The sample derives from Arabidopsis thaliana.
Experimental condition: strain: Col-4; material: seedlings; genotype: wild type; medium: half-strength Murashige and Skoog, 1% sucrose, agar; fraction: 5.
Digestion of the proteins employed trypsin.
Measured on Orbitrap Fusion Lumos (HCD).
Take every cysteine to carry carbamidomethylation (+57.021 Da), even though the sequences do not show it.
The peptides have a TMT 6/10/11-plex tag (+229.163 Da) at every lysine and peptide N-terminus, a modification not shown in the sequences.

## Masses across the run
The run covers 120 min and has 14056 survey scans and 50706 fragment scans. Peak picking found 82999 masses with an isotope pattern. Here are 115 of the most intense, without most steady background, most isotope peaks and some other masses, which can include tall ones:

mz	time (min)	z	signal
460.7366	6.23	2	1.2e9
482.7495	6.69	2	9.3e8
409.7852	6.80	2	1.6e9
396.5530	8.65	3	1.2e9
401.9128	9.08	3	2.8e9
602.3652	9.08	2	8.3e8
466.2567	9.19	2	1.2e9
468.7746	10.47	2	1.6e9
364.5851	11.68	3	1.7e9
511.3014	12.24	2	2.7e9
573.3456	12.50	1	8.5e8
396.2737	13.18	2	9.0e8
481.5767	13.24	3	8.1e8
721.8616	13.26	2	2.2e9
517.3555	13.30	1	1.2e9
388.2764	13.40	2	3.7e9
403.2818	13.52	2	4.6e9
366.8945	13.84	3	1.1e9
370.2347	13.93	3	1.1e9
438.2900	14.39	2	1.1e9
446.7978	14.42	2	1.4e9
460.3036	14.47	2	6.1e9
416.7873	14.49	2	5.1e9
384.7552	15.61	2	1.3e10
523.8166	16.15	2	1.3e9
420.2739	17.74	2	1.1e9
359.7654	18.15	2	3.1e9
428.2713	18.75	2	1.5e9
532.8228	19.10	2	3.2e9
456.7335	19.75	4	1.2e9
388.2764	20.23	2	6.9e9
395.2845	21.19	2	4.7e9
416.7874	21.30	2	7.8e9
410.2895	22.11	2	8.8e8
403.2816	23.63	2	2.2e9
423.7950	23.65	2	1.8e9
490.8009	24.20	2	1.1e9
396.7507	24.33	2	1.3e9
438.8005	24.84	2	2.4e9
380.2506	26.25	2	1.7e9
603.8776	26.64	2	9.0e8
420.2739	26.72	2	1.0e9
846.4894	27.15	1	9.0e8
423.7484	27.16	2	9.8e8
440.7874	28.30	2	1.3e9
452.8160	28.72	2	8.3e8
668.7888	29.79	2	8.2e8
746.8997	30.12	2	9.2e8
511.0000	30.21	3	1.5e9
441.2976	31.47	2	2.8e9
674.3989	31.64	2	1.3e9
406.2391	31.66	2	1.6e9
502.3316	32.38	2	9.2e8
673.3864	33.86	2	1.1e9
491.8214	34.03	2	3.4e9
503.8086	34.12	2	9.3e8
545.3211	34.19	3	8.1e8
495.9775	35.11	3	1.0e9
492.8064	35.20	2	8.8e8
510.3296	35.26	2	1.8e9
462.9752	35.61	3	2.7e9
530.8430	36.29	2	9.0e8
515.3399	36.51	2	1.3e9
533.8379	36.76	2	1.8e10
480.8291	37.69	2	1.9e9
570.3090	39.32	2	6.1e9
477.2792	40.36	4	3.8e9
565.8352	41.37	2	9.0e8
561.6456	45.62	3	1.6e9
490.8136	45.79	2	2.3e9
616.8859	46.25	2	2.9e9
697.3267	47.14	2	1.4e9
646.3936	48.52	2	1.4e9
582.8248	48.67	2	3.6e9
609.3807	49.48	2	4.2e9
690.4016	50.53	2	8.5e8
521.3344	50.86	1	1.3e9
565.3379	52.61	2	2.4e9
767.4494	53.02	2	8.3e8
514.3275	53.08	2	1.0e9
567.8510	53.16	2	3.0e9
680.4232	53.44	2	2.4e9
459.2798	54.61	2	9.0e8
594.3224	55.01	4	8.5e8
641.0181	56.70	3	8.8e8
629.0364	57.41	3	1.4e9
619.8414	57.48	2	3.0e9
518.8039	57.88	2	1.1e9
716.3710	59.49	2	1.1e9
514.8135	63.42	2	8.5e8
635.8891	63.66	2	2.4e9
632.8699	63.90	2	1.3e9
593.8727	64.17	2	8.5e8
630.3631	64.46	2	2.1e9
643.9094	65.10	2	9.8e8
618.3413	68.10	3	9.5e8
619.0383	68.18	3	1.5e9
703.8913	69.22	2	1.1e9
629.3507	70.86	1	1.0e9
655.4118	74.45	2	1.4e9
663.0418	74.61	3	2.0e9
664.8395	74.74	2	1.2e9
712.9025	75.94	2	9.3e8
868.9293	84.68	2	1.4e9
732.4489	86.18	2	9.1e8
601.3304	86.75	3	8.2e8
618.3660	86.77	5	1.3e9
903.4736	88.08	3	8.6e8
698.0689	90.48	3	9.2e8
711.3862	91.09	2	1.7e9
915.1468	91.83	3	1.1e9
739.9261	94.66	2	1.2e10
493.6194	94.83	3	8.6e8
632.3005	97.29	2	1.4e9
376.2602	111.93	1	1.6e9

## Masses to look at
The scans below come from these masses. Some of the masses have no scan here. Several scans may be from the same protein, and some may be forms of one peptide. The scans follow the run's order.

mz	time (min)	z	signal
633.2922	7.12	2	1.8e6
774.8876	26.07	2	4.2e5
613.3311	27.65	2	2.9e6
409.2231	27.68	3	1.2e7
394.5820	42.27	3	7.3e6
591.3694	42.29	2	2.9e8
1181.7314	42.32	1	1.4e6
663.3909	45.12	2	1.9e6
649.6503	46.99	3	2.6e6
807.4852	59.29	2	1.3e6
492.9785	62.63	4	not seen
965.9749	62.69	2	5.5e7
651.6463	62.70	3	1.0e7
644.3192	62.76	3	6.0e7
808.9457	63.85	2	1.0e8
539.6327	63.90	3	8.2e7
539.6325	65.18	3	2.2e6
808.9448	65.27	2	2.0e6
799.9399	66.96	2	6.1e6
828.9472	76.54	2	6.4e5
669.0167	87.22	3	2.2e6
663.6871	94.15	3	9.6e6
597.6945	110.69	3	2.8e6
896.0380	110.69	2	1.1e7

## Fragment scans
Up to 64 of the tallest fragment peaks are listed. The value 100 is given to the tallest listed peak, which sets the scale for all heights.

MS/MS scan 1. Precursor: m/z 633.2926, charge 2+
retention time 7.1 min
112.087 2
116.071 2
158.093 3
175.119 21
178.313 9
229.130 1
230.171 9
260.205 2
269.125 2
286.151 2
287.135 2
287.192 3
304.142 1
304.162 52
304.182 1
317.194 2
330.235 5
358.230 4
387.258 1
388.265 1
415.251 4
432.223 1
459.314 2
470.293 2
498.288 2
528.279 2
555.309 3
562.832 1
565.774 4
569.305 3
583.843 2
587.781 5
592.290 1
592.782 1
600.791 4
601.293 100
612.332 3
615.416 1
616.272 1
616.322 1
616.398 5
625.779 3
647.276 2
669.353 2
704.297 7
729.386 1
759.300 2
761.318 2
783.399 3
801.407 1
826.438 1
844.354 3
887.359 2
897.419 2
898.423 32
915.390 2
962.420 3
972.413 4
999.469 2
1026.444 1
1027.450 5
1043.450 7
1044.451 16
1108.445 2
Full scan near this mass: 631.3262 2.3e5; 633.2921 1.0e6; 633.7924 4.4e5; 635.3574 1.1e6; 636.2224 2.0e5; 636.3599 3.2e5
Candidate: GAGM[+15.9949]GGGNDER (high, 99%)
Protein: ATP-dependent zinc metalloprotease FTSH 5, chloroplastic (FTSH5, Q9FH02) (or a close relative)
Fragment annotation: immonium R-NH3 = 112.087; y1-NH3 = 158.093; y1 = 175.119; tag ion = 230.171; y2-H2O = 286.151; y2-NH3 = 287.135; b1 = 287.192; y2 = 304.162; a2 = 330.235; b2 = 358.230; a3 = 387.258; b3 = 415.251; b4-CH4SO = 498.288; b5-CH4SO = 555.309; b5-H2O = 601.293; b6-CH4SO = 612.332; y6 = 647.276; b7-CH4SO = 669.353; y7 = 704.297; b8-CH4SO = 783.399; y9-CH4SO = 844.354; b9-CH4SO = 898.423; y10-CH4SO = 915.390; b9 = 962.420

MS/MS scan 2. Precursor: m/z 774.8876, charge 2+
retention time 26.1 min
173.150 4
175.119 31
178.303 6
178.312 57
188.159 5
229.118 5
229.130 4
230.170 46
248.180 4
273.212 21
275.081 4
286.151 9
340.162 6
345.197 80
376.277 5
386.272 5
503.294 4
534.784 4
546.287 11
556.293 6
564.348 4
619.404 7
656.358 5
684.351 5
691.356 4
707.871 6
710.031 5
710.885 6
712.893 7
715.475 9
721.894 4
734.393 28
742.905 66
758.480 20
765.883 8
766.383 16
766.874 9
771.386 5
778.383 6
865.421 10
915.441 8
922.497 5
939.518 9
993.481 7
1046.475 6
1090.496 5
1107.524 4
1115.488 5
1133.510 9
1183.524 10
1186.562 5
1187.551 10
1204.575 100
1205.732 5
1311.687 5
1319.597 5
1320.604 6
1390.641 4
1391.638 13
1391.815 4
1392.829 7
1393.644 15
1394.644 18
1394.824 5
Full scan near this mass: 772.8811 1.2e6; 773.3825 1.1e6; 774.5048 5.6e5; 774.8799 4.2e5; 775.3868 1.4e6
Candidate: DPNQSSGMSIQR (high, 99%)
Protein: Pectinesterase 1 (PME1, Q43867)
Fragment annotation: y1 = 175.119; tag ion = 230.170; y2-NH3 = 286.151; int PNQ = 340.162; b1 = 345.197; y4 = 503.294; b3 = 556.293; a4 = 656.358; b4 = 684.351; y6 = 691.356; prec-H2O(2+) = 765.883; b5 = 771.386; y7 = 778.383; y8 = 865.421; b7 = 915.441; y9 = 993.481; b8 = 1046.475; y10-NH3 = 1090.496; y10 = 1107.524; b9 = 1133.510; y11-H2O = 1186.562; y11-NH3 = 1187.551; y11 = 1204.575

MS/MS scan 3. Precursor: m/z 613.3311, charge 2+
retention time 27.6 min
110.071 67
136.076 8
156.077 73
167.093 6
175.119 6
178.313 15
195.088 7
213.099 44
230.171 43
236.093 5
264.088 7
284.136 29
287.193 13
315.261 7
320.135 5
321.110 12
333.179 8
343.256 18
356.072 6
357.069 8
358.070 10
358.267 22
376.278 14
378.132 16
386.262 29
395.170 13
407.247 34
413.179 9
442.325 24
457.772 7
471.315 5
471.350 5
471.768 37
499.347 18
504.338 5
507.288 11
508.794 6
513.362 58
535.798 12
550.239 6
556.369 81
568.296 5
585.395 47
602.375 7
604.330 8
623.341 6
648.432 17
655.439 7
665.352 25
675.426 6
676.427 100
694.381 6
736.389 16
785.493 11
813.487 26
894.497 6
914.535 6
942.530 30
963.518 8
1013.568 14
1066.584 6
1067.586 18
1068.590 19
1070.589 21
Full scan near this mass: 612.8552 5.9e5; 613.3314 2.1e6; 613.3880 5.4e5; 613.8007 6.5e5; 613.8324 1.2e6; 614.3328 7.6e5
Candidate: LVAYHEAGH (high, 99%)
Protein: ATP-dependent zinc metalloprotease FTSH 5, chloroplastic (FTSH5, Q9FH02) (or a close relative)
Fragment annotation: immonium H = 110.071; immonium Y = 136.076; y1 = 156.077; y2-H2O = 195.088; y2 = 213.099; tag ion = 230.171; y3 = 284.136; a1 = 315.261; b1 = 343.256; y4-H2O = 395.170; b5(2+) = 407.247; y4 = 413.179; b2 = 442.325; b6(2+) = 471.768; b7(2+) = 507.288; b3 = 513.362; b8(2+) = 535.798; y5 = 550.239; prec-H2O(2+) = 604.330; a4 = 648.432; b4 = 676.427; a5 = 785.493; b5 = 813.487; a6 = 914.535; b6 = 942.530; b7 = 1013.568; b8 = 1070.589

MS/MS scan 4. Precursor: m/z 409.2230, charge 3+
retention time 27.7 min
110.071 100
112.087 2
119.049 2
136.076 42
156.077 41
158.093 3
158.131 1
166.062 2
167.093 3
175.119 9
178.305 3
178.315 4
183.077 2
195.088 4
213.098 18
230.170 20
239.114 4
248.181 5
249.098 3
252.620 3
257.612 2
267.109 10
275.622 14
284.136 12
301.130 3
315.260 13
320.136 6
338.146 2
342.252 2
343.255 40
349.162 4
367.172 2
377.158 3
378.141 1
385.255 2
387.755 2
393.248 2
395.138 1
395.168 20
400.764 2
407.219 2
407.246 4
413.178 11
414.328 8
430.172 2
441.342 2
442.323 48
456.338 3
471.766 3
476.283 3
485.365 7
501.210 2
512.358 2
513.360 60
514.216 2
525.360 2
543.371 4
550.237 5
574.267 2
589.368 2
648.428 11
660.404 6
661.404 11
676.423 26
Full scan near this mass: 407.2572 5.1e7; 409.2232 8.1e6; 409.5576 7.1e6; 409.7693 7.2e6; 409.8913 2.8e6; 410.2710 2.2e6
The same neutral mass as scan 3, at another charge and at about the same time. Shared peaks include scan 3's b4, b5(2+), b6(2+), y1, y2, y3, y4 and y5.
Candidate: LVAYHEAGH (high, 99%)
Protein: ATP-dependent zinc metalloprotease FTSH 5, chloroplastic (FTSH5, Q9FH02) (or a close relative)
Fragment annotation: immonium H = 110.071; immonium Y = 136.076; y1 = 156.077; y2-H2O = 195.088; y2 = 213.098; tag ion = 230.170; int HE-CO = 239.114; int HE-H2O = 249.098; int HE = 267.109; y5(2+) = 275.622; y3 = 284.136; int YH = 301.130; a1 = 315.260; int HEA-H2O = 320.136; int HEA = 338.146; b1 = 343.255; y4-H2O = 395.168; b5(2+) = 407.246; y4 = 413.178; a2 = 414.328; int YHE = 430.172; b2 = 442.323; b6(2+) = 471.766; a3 = 485.365; int AYHE = 501.210; b3 = 513.360; y5 = 550.237; a4 = 648.428; b4 = 676.423

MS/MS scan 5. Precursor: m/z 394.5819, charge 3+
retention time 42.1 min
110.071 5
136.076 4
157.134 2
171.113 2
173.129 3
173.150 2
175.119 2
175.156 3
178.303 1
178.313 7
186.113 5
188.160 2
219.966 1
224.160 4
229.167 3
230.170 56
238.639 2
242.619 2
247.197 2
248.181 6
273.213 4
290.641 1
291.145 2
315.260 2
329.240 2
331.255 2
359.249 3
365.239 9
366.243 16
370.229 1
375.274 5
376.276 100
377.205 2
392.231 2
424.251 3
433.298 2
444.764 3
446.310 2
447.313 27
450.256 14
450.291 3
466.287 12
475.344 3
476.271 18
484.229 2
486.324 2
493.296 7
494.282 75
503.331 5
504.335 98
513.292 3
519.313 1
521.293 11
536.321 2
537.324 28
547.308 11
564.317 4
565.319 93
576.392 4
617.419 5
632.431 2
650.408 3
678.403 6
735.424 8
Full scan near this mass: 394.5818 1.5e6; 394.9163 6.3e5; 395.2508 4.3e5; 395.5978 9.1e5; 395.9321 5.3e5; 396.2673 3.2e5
Candidate: YTALGAK (fairly high, 95%)
Protein: ATP-dependent zinc metalloprotease FTSH 5, chloroplastic (FTSH5, Q9FH02) (or a close relative)
Fragment annotation: immonium Y = 136.076; int LG = 171.113; y2(2+) = 224.160; tag ion = 230.170; y1-NH3 = 359.249; a1 = 365.239; y1 = 376.276; y2 = 447.313; a2 = 466.287; b2-H2O = 476.271; y3-H2O = 486.324; b2 = 494.282; y3 = 504.335; a3 = 537.324; b3-H2O = 547.308; b3 = 565.319; y4 = 617.419; a4 = 650.408; b4 = 678.403; b5 = 735.424

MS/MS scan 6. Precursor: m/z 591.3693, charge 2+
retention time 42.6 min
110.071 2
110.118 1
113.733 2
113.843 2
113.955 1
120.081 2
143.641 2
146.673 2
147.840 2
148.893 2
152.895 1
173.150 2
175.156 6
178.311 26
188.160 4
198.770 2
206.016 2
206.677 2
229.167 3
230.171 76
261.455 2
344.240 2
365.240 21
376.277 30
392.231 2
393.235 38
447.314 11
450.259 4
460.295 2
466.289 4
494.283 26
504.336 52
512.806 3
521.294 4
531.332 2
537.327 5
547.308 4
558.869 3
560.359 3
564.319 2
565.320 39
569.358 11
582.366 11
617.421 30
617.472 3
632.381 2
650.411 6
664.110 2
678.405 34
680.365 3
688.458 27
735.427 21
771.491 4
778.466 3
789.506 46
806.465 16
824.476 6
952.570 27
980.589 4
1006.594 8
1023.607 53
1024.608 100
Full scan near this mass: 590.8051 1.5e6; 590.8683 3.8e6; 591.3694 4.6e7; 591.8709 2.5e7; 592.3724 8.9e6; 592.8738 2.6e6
Same neutral mass as scan 5, at another charge. Shared peaks include that scan's b2, b3, b4, b5, y1, y2, y3 and y4.
Candidate: YTALGAK (high, 99%)
Protein: ATP-dependent zinc metalloprotease FTSH 5, chloroplastic (FTSH5, Q9FH02) (or a close relative)
Fragment annotation: tag ion = 230.171; a1 = 365.240; y1 = 376.277; b1 = 393.235; y2 = 447.314; a2 = 466.289; b2 = 494.283; y3 = 504.336; a3 = 537.327; b3-H2O = 547.308; b3 = 565.320; prec-H2O(2+) = 582.366; y4 = 617.421; a4 = 650.411; b4 = 678.405; y5 = 688.458; b5 = 735.427; y6-H2O = 771.491; a6 = 778.466; y6 = 789.506; b6 = 806.465

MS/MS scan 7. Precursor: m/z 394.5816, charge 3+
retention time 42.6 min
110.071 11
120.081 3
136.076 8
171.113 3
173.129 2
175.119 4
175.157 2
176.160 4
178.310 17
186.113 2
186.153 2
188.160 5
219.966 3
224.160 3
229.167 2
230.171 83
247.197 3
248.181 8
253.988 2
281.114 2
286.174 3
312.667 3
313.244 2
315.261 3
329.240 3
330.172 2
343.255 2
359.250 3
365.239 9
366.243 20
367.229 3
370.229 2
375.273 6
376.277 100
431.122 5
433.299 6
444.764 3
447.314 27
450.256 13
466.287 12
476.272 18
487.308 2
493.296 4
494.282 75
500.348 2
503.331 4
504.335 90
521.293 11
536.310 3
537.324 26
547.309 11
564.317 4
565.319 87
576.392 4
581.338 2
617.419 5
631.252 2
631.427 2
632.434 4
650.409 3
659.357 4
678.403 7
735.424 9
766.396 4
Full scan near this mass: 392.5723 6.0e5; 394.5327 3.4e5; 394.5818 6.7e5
Same precursor as scan 5. The peaks in common include scan 5's b3, b4, b5, y1, y2, y2(2+), y3 and y4.
Candidate: YTALGAK (fairly high, 95%)
Protein: ATP-dependent zinc metalloprotease FTSH 5, chloroplastic (FTSH5, Q9FH02) (or a close relative)
Fragment annotation: immonium Y = 136.076; int LG = 171.113; y2(2+) = 224.160; tag ion = 230.171; int TAL = 286.174; y1-NH3 = 359.250; a1 = 365.239; y1 = 376.277; y2 = 447.314; a2 = 466.287; b2-H2O = 476.272; y3-NH3 = 487.308; b2 = 494.282; y3 = 504.335; a3 = 537.324; b3-H2O = 547.309; b3 = 565.319; y4 = 617.419; a4 = 650.409; b4 = 678.403; b5 = 735.424

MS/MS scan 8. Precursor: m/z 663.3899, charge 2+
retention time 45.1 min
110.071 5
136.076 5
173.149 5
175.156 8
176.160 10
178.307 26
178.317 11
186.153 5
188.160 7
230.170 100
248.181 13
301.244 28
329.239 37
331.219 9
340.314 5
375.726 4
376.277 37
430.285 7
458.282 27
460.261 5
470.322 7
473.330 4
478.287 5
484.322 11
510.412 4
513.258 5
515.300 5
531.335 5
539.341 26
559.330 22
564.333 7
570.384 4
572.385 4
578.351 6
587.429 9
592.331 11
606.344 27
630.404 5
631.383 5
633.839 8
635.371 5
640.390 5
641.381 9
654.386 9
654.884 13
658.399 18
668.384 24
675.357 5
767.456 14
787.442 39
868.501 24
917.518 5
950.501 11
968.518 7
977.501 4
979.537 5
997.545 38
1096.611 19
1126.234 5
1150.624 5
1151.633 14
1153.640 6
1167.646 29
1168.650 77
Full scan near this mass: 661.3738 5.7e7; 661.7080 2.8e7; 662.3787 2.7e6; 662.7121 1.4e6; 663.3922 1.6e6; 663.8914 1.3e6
Candidate: VETVEYK (high, 99%)
Protein: ADP-ribosylation factor 1 (ARF1, P36397) (or a close relative)
Fragment annotation: immonium Y = 136.076; tag ion = 230.170; a1 = 301.244; b1 = 329.239; y1 = 376.277; a2 = 430.285; b2 = 458.282; a3 = 531.335; y2 = 539.341; b3 = 559.330; a4 = 630.404; b4-H2O = 640.390; prec-H2O(2+) = 654.386; prec-NH3(2+) = 654.884; b4 = 658.399; y3 = 668.384; y4 = 767.456; b5 = 787.442; y5 = 868.501; b6 = 950.501; y6-H2O = 979.537; y6 = 997.545

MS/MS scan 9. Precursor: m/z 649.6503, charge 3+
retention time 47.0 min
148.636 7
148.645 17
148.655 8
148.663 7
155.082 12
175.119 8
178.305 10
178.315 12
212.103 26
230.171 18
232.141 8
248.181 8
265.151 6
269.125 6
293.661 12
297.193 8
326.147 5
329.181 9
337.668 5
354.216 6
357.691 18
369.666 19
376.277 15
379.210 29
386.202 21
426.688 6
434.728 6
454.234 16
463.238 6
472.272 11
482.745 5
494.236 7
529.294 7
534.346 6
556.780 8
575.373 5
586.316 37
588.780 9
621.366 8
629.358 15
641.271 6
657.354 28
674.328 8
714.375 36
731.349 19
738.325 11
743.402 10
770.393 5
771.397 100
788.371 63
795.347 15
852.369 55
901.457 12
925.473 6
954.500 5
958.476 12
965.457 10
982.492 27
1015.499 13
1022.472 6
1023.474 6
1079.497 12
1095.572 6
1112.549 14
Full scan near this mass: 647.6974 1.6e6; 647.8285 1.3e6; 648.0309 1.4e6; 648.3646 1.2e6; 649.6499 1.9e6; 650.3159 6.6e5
Candidate: GGQGGAGGPGGLGGPM[+15.9949]DFGR (high, 99%)
Protein: ATP-dependent zinc metalloprotease FTSH 5, chloroplastic (FTSH5, Q9FH02)
Fragment annotation: int GP = 155.082; y1 = 175.119; int GGP = 212.103; tag ion = 230.171; y2 = 232.141; int GGPG = 269.125; y6-CH4SO(2+) = 337.668; y6(2+) = 369.666; y3 = 379.210; y8(2+) = 426.688; b3 = 472.272; y4 = 494.236; b4 = 529.294; y12-CH4SO(2+) = 556.780; b5 = 586.316; y12(2+) = 588.780; a6 = 629.358; y5 = 641.271; b6 = 657.354; y6-CH4SO = 674.328; b7 = 714.375; y7-CH4SO = 731.349; y6 = 738.325; a8 = 743.402; b8 = 771.397; y8-CH4SO = 788.371; y7 = 795.347; y8 = 852.369; y9-CH4SO = 901.457; b10 = 925.473; a11 = 954.500; y10-CH4SO = 958.476; y9 = 965.457; b11 = 982.492; y11-CH4SO = 1015.499; y10 = 1022.472; y10+i = 1023.474; y11 = 1079.497; b12 = 1095.572; y12-CH4SO = 1112.549

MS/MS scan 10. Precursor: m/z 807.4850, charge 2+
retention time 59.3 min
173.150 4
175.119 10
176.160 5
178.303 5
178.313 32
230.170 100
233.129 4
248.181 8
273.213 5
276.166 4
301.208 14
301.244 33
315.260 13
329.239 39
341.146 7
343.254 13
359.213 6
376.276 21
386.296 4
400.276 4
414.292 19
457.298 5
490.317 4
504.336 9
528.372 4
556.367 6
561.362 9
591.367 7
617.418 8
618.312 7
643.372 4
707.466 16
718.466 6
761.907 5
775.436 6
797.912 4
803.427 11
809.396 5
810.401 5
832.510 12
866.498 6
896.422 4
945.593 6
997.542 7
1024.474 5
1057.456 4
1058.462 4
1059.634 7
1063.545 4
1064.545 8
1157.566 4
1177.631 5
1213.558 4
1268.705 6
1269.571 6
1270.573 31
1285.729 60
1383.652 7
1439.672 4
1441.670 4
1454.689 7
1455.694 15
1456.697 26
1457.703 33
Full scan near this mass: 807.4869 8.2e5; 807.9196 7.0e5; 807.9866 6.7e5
Candidate: VPENINTLQK (high, 99%)
Protein: Dentin sialophosphoprotein-like protein (C24_LOCUS21514, A0A5S9Y2E1)
Fragment annotation: tag ion = 230.170; a1 = 301.244; b1 = 329.239; int PEN = 341.146; y1 = 376.276; y2 = 504.336; y3 = 617.418; y9(2+) = 643.372; y4 = 718.466; y5 = 832.510; y6 = 945.593; y7 = 1059.634; y9-NH3 = 1268.705; y9 = 1285.729

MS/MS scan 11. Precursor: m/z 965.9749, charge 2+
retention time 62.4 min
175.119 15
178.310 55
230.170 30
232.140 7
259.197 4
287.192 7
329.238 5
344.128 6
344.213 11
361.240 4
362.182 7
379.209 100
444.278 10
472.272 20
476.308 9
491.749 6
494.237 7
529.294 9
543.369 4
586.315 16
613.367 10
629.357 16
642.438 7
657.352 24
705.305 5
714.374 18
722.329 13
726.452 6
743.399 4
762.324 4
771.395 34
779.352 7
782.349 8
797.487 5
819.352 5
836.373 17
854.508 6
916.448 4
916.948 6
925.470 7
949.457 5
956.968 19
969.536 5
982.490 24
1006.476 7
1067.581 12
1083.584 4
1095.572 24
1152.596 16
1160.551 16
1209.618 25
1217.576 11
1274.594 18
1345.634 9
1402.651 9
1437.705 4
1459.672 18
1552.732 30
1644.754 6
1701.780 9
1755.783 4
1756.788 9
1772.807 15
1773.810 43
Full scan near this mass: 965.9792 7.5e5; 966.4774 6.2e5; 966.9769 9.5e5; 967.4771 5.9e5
Compared with scan 9, the neutral mass is about 15.99 Da lighter. Recurring here: that scan's b8, b10, b11, b12, y1, y2, y3 and y4. Moved by the same mass: that scan's y6 to 722.329, y7 to 779.352, y8 to 836.373, y9 to 949.457, y10 to 1006.476.
Candidate: GGQGGAGGPGGLGGPMDFGR (high, 99%)
Protein: ATP-dependent zinc metalloprotease FTSH 5, chloroplastic (FTSH5, Q9FH02)
Fragment annotation: y1 = 175.119; tag ion = 230.170; y2 = 232.140; a1 = 259.197; b1 = 287.192; int PMD = 344.128; b2 = 344.213; y3-NH3 = 362.182; y3 = 379.209; a3 = 444.278; b3 = 472.272; y4 = 494.237; b4 = 529.294; b5 = 586.315; a6 = 629.357; b6 = 657.352; y6-NH3 = 705.305; b7 = 714.374; y6 = 722.329; a8 = 743.399; y7-NH3 = 762.324; b8 = 771.395; y7 = 779.352; y8-NH3 = 819.352; y8 = 836.373; b10 = 925.470; y9 = 949.457; prec-H2O(2+) = 956.968; b11 = 982.490; y10 = 1006.476; a12 = 1067.581; b12 = 1095.572; b13 = 1152.596; y12 = 1160.551; b14 = 1209.618; y13 = 1217.576; y14 = 1274.594; y15 = 1345.634; y16 = 1402.651; b16 = 1437.705; y17 = 1459.672; b17 = 1552.732; y19 = 1644.754

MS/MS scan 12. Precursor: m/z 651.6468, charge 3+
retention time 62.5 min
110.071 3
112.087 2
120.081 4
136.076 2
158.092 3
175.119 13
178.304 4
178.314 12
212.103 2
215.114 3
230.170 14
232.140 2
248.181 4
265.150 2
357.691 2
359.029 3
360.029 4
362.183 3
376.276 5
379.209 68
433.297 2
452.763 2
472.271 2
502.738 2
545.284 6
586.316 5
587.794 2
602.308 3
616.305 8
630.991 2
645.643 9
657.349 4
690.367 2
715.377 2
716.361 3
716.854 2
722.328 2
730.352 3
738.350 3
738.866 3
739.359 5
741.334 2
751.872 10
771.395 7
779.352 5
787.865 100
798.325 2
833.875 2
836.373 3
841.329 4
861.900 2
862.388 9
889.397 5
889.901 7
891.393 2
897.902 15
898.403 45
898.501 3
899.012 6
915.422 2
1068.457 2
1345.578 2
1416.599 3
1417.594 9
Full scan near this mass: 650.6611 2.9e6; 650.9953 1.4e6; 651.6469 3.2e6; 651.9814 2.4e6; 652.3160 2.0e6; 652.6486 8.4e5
Candidate: unidentified

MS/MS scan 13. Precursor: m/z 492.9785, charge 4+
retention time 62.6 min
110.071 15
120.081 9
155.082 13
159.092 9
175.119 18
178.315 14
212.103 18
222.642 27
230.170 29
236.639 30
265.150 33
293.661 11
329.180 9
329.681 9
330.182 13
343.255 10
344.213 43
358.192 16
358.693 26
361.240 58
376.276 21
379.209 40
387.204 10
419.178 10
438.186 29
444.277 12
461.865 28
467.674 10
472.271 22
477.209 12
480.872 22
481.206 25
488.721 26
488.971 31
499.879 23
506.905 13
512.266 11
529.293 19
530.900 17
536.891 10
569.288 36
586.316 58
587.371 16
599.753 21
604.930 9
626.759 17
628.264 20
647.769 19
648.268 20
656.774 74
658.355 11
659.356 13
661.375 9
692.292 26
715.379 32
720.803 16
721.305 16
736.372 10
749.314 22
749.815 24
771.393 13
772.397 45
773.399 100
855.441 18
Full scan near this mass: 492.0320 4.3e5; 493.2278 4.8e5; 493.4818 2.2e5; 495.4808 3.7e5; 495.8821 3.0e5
Candidate: GGQGGAGGPGGLGGPMDFGR with a calcium ion in place of two protons (+37.947 Da) (unlocalised) (low, 40%); something unlisted (low, 60%)
Protein: ATP-dependent zinc metalloprotease FTSH 5, chloroplastic (FTSH5, Q9FH02), if the peptide is right
Fragment annotation: immonium F = 120.081; y1 = 175.119; int GGP = 212.103; tag ion = 230.170; b2 = 344.213; y3 = 379.209; a3 = 444.277; b3 = 472.271; prec-NH3(4+) = 488.721; prec-NH3(4+)+i = 488.971; b4-NH3 = 512.266; b4 = 529.293; b5-NH3 = 569.288; b5 = 586.316; y12(2+) = 599.753; y13(2+) = 628.264; y14-H2O(2+) = 647.769; y14-NH3(2+) = 648.268; y14(2+) = 656.774; y15(2+) = 692.292; y16(2+) = 720.803; y16(2+)+i = 721.305; y17(2+) = 749.314; y17(2+)+i = 749.815; b8 = 771.393

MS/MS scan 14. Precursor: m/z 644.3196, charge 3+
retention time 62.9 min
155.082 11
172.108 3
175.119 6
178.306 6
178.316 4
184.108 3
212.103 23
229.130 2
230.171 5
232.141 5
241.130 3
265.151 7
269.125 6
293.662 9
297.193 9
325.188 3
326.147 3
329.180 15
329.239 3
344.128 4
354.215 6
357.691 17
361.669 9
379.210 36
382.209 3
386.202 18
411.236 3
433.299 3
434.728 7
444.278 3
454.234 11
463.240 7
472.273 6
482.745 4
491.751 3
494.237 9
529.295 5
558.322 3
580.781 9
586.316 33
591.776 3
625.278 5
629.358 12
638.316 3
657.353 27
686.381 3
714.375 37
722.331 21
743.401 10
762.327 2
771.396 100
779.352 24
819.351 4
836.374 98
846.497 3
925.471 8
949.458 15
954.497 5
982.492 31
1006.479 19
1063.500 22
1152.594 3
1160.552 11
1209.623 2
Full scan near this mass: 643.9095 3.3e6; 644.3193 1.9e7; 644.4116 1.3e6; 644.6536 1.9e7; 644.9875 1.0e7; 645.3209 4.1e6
The same neutral mass as scan 11, in a different charge state. The peaks in common include that scan's y3, y4, y6, y7, y8, y9, y10 and y12.
Candidate: GGQGGAGGPGGLGGPMDFGR (high, 99%)
Protein: ATP-dependent zinc metalloprotease FTSH 5, chloroplastic (FTSH5, Q9FH02)
Fragment annotation: int GP = 155.082; y1 = 175.119; int GGP = 212.103; tag ion = 230.171; y2 = 232.141; int GGPG = 269.125; int PGGL = 325.188; int PMD = 344.128; y6(2+) = 361.669; y3 = 379.210; int PGGLG = 382.209; a3 = 444.278; b3 = 472.273; y4 = 494.237; b4 = 529.295; a5 = 558.322; y12(2+) = 580.781; b5 = 586.316; y5 = 625.278; a6 = 629.358; prec-H2O(3+) = 638.316; b6 = 657.353; a7 = 686.381; b7 = 714.375; y6 = 722.331; a8 = 743.401; y7-NH3 = 762.327; b8 = 771.396; y7 = 779.352; y8-NH3 = 819.351; y8 = 836.374; b10 = 925.471; y9 = 949.458; a11 = 954.497; b11 = 982.492; y10 = 1006.479; y11 = 1063.500; b13 = 1152.594; y12 = 1160.552; b14 = 1209.623

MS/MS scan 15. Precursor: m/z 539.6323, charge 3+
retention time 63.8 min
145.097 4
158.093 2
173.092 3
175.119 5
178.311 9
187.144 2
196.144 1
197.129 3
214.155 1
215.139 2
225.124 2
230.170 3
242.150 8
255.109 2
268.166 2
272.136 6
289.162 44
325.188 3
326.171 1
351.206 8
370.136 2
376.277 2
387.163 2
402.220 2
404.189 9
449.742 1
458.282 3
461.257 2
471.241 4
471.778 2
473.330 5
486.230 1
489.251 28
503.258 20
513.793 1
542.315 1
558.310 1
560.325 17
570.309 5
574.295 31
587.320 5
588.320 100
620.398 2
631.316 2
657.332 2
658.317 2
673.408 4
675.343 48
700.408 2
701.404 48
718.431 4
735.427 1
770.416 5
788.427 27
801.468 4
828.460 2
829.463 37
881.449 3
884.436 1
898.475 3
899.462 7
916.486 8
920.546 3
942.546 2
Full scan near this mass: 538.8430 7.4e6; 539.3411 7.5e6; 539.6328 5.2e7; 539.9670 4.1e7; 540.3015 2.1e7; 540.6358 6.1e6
Candidate: DGSVLQLTAVDNR (high, 99%)
Protein: ATP-dependent zinc metalloprotease FTSH 5, chloroplastic (FTSH5, Q9FH02)
Fragment annotation: int TA-CO = 145.097; y1-NH3 = 158.093; int TA = 173.092; y1 = 175.119; int LT-CO = 187.144; int LT-H2O = 197.129; int LQ-CO = 214.155; int LT = 215.139; tag ion = 230.170; int LQ = 242.150; y2-NH3 = 272.136; y2 = 289.162; y3-NH3 = 387.163; b2 = 402.220; y3 = 404.189; y8-H2O(2+) = 449.742; a3 = 461.257; b3-H2O = 471.241; y4-NH3 = 486.230; b3 = 489.251; y4 = 503.258; a4 = 560.325; b4-H2O = 570.309; y5 = 574.295; b4 = 588.320; y6-H2O = 657.332; y6-NH3 = 658.317; a5 = 673.408; y6 = 675.343; b5 = 701.404; y7-H2O = 770.416; y7 = 788.427; a6 = 801.468; b6 = 829.463; y8-H2O = 898.475; y8-NH3 = 899.462; y8 = 916.486; b7 = 942.546

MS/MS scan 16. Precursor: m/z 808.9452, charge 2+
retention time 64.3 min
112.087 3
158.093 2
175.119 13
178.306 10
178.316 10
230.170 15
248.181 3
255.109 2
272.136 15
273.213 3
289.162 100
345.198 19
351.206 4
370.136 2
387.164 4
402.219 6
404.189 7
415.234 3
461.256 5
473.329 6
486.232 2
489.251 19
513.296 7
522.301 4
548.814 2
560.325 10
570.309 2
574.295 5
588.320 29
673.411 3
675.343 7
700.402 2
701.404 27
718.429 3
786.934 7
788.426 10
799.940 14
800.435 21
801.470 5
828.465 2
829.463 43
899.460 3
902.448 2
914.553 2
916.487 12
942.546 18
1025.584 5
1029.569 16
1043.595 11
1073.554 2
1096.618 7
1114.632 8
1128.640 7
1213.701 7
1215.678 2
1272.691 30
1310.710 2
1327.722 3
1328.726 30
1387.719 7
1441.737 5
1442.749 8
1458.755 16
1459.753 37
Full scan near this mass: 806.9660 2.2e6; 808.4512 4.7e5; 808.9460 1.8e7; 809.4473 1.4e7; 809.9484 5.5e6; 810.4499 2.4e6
Same neutral mass as scan 15, in a different charge state and at about the same time. The peaks in common include scan 15's b7, y1, y2, y3, y5, y6, y7 and y8.
Candidate: DGSVLQLTAVDNR (high, 99%)
Protein: ATP-dependent zinc metalloprotease FTSH 5, chloroplastic (FTSH5, Q9FH02)
Fragment annotation: immonium R-NH3 = 112.087; y1-NH3 = 158.093; y1 = 175.119; tag ion = 230.170; y2-NH3 = 272.136; y2 = 289.162; b1 = 345.198; y3-NH3 = 387.164; b2 = 402.219; y3 = 404.189; a3 = 461.256; y4-NH3 = 486.232; b3 = 489.251; a4 = 560.325; b4-H2O = 570.309; y5 = 574.295; b4 = 588.320; a5 = 673.411; y6 = 675.343; b5 = 701.404; y7 = 788.426; prec-H2O(2+) = 799.940; prec-NH3(2+) = 800.435; a6 = 801.470; b6 = 829.463; y8-NH3 = 899.460; a7 = 914.553; y8 = 916.487; b7 = 942.546; b8-H2O = 1025.584; y9 = 1029.569; b8 = 1043.595; b9-H2O = 1096.618; b9 = 1114.632; y10 = 1128.640; b10 = 1213.701; y11 = 1215.678; y12 = 1272.691; b11-H2O = 1310.710; b11 = 1328.726

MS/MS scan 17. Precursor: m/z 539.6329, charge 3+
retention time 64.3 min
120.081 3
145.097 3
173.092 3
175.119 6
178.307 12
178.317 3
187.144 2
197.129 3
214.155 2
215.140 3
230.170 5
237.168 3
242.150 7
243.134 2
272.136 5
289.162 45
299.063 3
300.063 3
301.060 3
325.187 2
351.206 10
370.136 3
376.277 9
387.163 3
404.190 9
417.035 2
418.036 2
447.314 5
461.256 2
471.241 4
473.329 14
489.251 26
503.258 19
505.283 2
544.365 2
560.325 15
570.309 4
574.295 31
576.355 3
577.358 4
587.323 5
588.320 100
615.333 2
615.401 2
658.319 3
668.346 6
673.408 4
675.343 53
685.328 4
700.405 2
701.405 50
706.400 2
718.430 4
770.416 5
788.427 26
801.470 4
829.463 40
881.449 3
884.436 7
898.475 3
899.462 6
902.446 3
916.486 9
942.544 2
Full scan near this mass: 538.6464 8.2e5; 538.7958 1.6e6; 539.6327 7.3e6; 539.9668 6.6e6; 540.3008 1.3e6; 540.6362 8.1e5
The same neutral mass as scan 16, at another charge and at about the same time. Recurring here: that scan's b7, y1, y2, y3, y5, y6, y7 and y8.
Candidate: DGSVLQLTAVDNR (high, 99%)
Protein: ATP-dependent zinc metalloprotease FTSH 5, chloroplastic (FTSH5, Q9FH02)
Fragment annotation: int TA-CO = 145.097; int TA = 173.092; y1 = 175.119; int LT-CO = 187.144; int LT-H2O = 197.129; int LQ-CO = 214.155; int LT = 215.140; tag ion = 230.170; int LQ = 242.150; y2-NH3 = 272.136; y2 = 289.162; y3-NH3 = 387.163; y3 = 404.190; a3 = 461.256; b3-H2O = 471.241; b3 = 489.251; y4 = 503.258; a4 = 560.325; b4-H2O = 570.309; y5 = 574.295; b4 = 588.320; y6-NH3 = 658.319; a5 = 673.408; y6 = 675.343; b5 = 701.405; y7-H2O = 770.416; y7 = 788.427; a6 = 801.470; b6 = 829.463; y8-H2O = 898.475; y8-NH3 = 899.462; y8 = 916.486; b7 = 942.544

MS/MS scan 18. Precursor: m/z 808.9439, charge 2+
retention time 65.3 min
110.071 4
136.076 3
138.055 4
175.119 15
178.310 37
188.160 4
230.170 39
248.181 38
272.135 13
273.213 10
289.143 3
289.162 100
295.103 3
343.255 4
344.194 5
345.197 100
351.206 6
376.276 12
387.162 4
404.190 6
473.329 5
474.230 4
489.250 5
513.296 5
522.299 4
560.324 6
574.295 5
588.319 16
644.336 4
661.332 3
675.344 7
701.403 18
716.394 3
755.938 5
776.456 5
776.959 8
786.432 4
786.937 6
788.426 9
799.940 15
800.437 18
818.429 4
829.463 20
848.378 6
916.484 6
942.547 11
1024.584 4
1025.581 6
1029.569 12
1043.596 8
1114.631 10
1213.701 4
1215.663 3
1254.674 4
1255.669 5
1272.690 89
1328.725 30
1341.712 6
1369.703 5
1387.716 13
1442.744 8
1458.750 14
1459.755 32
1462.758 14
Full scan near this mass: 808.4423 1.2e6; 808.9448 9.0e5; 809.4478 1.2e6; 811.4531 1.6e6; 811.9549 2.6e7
Same neutral mass as scan 15, in a different charge state. The peaks in common include that scan's b7, y1, y2, y3, y5, y6, y7 and y8.
Candidate: DGSVLQLTAVDNR (high, 99%)
Protein: ATP-dependent zinc metalloprotease FTSH 5, chloroplastic (FTSH5, Q9FH02)
Fragment annotation: y1 = 175.119; tag ion = 230.170; y2-NH3 = 272.135; y2 = 289.162; b1 = 345.197; y3-NH3 = 387.162; y3 = 404.190; b3 = 489.250; a4 = 560.324; y5 = 574.295; b4 = 588.319; y6 = 675.344; b5 = 701.403; y7 = 788.426; prec-H2O(2+) = 799.940; prec-NH3(2+) = 800.437; b6 = 829.463; y8 = 916.484; b7 = 942.547; b8-H2O = 1025.581; y9 = 1029.569; b8 = 1043.596; b9 = 1114.631; b10 = 1213.701; y11 = 1215.663; y12-H2O = 1254.674; y12-NH3 = 1255.669; y12 = 1272.690; b11 = 1328.725

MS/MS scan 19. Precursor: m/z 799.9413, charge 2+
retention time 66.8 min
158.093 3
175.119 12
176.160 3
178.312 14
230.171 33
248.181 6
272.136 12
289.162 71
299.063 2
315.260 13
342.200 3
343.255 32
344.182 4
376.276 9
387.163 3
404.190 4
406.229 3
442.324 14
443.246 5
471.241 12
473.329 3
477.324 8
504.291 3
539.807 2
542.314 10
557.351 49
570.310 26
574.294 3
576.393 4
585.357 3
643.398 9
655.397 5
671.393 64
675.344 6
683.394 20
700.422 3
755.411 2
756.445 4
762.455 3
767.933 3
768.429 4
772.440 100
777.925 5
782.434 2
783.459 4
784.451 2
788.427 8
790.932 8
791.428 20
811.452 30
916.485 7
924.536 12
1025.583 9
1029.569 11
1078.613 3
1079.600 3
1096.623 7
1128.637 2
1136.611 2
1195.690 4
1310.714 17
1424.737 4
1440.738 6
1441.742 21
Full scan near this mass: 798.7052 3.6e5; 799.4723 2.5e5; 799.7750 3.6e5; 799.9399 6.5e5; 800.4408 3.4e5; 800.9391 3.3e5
Relative to scan 18, this peptide measures about 18.01 Da lighter. The peaks in common include scan 18's y1, y2, y3, y5, y6, y7, y8 and y9. Moved by the same mass: scan 18's b3 to 471.241, b4 to 570.310, b5 to 683.394, b6 to 811.452, b7 to 924.536.
Candidate: D[-18.0106]GSVLQLTAVDNR (low, 60%); DGS[-18.0106]VLQLTAVDNR (very low, 30%)
Too few site-determining ions to place the modification firmly.
Protein: ATP-dependent zinc metalloprotease FTSH 5, chloroplastic (FTSH5, Q9FH02)
Fragment annotation (first sequence): y1-NH3 = 158.093; y1 = 175.119; tag ion = 230.171; y2-NH3 = 272.136; y2 = 289.162; y3-NH3 = 387.163; y3 = 404.190; a3 = 443.246; b3 = 471.241; a4 = 542.314; b4 = 570.310; y5 = 574.294; a5 = 655.397; y6 = 675.344; b5 = 683.394; a6 = 783.459; y7 = 788.427; prec-H2O(2+) = 790.932; prec-NH3(2+) = 791.428; b6 = 811.452; y8 = 916.485; b7 = 924.536; b8 = 1025.583; y9 = 1029.569; b9-H2O = 1078.613; b9-NH3 = 1079.600; b9 = 1096.623; y10 = 1128.637; b10 = 1195.690; b11 = 1310.714

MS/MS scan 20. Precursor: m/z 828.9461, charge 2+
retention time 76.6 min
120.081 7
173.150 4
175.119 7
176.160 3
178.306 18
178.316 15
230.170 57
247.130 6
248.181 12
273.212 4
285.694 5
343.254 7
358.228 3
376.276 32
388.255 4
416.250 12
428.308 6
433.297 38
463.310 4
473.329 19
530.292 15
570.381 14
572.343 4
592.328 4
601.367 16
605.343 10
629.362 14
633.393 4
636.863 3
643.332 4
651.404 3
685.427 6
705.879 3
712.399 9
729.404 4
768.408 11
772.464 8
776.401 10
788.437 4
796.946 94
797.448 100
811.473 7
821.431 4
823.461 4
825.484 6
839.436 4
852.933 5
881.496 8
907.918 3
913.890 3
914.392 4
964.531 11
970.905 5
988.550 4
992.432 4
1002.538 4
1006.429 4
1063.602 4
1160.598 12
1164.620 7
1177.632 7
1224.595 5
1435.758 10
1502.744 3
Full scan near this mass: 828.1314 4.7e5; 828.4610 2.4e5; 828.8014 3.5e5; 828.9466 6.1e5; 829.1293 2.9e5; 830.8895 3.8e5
Candidate: WNVM[+15.9949]IYGDGK (high, 99%)
Protein: Pectinesterase 1 (PME1, Q43867)
Fragment annotation: tag ion = 230.170; y1 = 376.276; a1 = 388.255; b1 = 416.250; y2 = 433.297; b2 = 530.292; a3 = 601.367; y4 = 605.343; b3 = 629.362; b4-CH4SO = 712.399; y5 = 768.408; b4 = 776.401; prec-CH4SO(2+) = 796.946; prec-CH4SO(2+)+i = 797.448; b5-CH4SO = 825.484; y6 = 881.496; y7-CH4SO = 964.531; b6-CH4SO = 988.550; y8-CH4SO = 1063.602; b8-CH4SO = 1160.598; b8 = 1224.595

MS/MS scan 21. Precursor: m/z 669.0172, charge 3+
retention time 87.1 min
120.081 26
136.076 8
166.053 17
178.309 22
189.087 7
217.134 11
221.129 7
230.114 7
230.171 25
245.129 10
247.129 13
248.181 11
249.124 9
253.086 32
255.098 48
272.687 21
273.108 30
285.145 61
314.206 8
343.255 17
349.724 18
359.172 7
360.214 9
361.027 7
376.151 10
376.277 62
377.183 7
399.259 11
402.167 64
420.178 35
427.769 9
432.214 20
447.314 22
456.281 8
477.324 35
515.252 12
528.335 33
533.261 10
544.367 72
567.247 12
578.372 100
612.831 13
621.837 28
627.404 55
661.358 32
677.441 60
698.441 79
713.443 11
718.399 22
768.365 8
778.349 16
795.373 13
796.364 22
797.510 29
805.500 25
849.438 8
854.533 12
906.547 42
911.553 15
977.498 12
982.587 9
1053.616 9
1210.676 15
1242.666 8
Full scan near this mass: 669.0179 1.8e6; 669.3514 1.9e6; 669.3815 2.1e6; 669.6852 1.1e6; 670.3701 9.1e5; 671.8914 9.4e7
Candidate: IGQVAVGGAGGNPFLGQSM[+15.9949] (high, 99%)
Protein: ATP-dependent zinc metalloprotease FTSH 5, chloroplastic (FTSH5, Q9FH02)
Fragment annotation: immonium F = 120.081; y1 = 166.053; y2-CH4SO = 189.087; tag ion = 230.171; y2 = 253.086; b1 = 343.255; int NPF = 359.172; b3 = 528.335; b4 = 627.404; b5 = 698.441; y7-NH3 = 778.349; y7 = 795.373; b6 = 797.510; b7 = 854.533; b8 = 911.553; b9 = 982.587; b12 = 1210.676

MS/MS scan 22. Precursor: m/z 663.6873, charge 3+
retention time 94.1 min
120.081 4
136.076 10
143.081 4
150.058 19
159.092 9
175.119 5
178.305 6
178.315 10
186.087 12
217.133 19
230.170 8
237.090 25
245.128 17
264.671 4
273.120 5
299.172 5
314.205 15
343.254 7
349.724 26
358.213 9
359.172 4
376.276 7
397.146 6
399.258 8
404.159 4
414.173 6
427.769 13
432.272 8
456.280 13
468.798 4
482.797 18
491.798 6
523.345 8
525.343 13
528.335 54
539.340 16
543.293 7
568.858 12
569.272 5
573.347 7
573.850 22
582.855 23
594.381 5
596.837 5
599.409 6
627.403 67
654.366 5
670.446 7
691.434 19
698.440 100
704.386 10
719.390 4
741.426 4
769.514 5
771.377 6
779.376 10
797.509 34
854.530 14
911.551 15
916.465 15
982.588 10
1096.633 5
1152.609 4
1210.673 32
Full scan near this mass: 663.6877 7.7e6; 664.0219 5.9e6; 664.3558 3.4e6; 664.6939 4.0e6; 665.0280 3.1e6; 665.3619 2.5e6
Against scan 21, the neutral mass is about 15.99 Da lighter. The peaks in common include scan 21's b3, b4, b5, b6, b7, b8, b9 and b12. Shifted by that mass: that scan's y1 to 150.058, y2 to 237.090, y7 to 779.376.
Candidate: IGQVAVGGAGGNPFLGQSM (high, 99%)
Protein: ATP-dependent zinc metalloprotease FTSH 5, chloroplastic (FTSH5, Q9FH02)
Fragment annotation: immonium F = 120.081; y1 = 150.058; int GQ = 186.087; int PF-CO = 217.133; tag ion = 230.170; y2 = 237.090; int PF = 245.128; int GQS = 273.120; int QVA = 299.172; b1 = 343.254; int PFL = 358.213; int NPF = 359.172; y4-H2O = 404.159; b3 = 528.335; int PFLGQ = 543.293; a4 = 599.409; b4 = 627.403; a5 = 670.446; b5 = 698.440; a6 = 769.514; y7 = 779.376; b6 = 797.509; b7 = 854.530; b8 = 911.551; b9 = 982.588; b11 = 1096.633; b12 = 1210.673

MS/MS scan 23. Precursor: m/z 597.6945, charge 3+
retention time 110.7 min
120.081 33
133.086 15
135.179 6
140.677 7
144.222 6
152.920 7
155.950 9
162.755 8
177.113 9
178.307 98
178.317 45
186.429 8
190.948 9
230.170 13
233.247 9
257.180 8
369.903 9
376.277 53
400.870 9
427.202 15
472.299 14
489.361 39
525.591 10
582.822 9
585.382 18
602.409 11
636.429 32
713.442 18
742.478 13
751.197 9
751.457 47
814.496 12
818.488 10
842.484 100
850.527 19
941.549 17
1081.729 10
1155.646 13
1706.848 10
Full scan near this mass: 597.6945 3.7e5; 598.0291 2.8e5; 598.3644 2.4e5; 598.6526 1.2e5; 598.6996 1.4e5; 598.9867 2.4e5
Candidate: LELQEVVDFLK (high, 99%)
Protein: ATP-dependent zinc metalloprotease FTSH 5, chloroplastic (FTSH5, Q9FH02) (or a close relative)
Fragment annotation: immonium F = 120.081; tag ion = 230.170; y1 = 376.277; b2 = 472.299; y2 = 489.361; b3 = 585.382; y3 = 636.429; b4 = 713.442; y4 = 751.457; b5 = 842.484; y5 = 850.527; b6 = 941.549; b8 = 1155.646

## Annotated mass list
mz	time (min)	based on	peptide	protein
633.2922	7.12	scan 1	GAGM[+15.9949]GGGNDER	FTSH5 (or a close relative)
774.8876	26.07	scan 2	DPNQSSGMSIQR	PME1
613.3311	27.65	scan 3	LVAYHEAGH	FTSH5 (or a close relative)
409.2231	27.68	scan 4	LVAYHEAGH	FTSH5 (or a close relative)
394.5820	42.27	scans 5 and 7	YTALGAK	FTSH5 (or a close relative)
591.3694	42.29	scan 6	YTALGAK	FTSH5 (or a close relative)
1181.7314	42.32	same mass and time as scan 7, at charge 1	YTALGAK	FTSH5 (or a close relative)
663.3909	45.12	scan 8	VETVEYK	ARF1 (or a close relative)
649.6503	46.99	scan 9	GGQGGAGGPGGLGGPM[+15.9949]DFGR	FTSH5
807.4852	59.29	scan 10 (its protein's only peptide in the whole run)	VPENINTLQK	Dentin sialophosphoprotein-like protein (A0A5S9Y2E1) (rests on one peptide)
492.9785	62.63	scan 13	GGQGGAGGPGGLGGPMDFGR plus a calcium ion in place of two protons (+37.947 Da), site not determined (only a guess)	FTSH5, if the peptide is right
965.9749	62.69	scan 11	GGQGGAGGPGGLGGPMDFGR	FTSH5
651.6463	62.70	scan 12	no label	-
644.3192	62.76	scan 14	GGQGGAGGPGGLGGPMDFGR	FTSH5
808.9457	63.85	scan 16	DGSVLQLTAVDNR	FTSH5
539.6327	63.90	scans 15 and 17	DGSVLQLTAVDNR	FTSH5
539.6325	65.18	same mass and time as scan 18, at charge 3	DGSVLQLTAVDNR	FTSH5
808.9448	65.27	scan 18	DGSVLQLTAVDNR	FTSH5
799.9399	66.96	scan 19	D[-18.0106]GSVLQLTAVDNR (site uncertain)	FTSH5
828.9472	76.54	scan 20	WNVM[+15.9949]IYGDGK	PME1
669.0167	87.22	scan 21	IGQVAVGGAGGNPFLGQSM[+15.9949]	FTSH5
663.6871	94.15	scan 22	IGQVAVGGAGGNPFLGQSM	FTSH5
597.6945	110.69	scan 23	LELQEVVDFLK	FTSH5 (or a close relative)
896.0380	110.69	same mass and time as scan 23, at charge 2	LELQEVVDFLK	FTSH5 (or a close relative)

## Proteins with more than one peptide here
- Scans 1, 3, 4, 5, 6, 7, 9, 11, 14, 15, 16, 17, 18, 19, 21, 22 and 23: 7 peptides of ATP-dependent zinc metalloprotease FTSH 5, chloroplastic (FTSH5, Q9FH02). These scans cover residues 146-158, 215-234, 260-270, 275-281, 359-369, 508-516 and 614-632 of its 704 residues. 4 of the peptides could also come from a close relative. Scan 13 may belong here too.
- Scans 2 and 20: 2 peptides of Pectinesterase 1 (PME1, Q43867). These scans cover residues 329-338 and 464-475 of its 586 residues.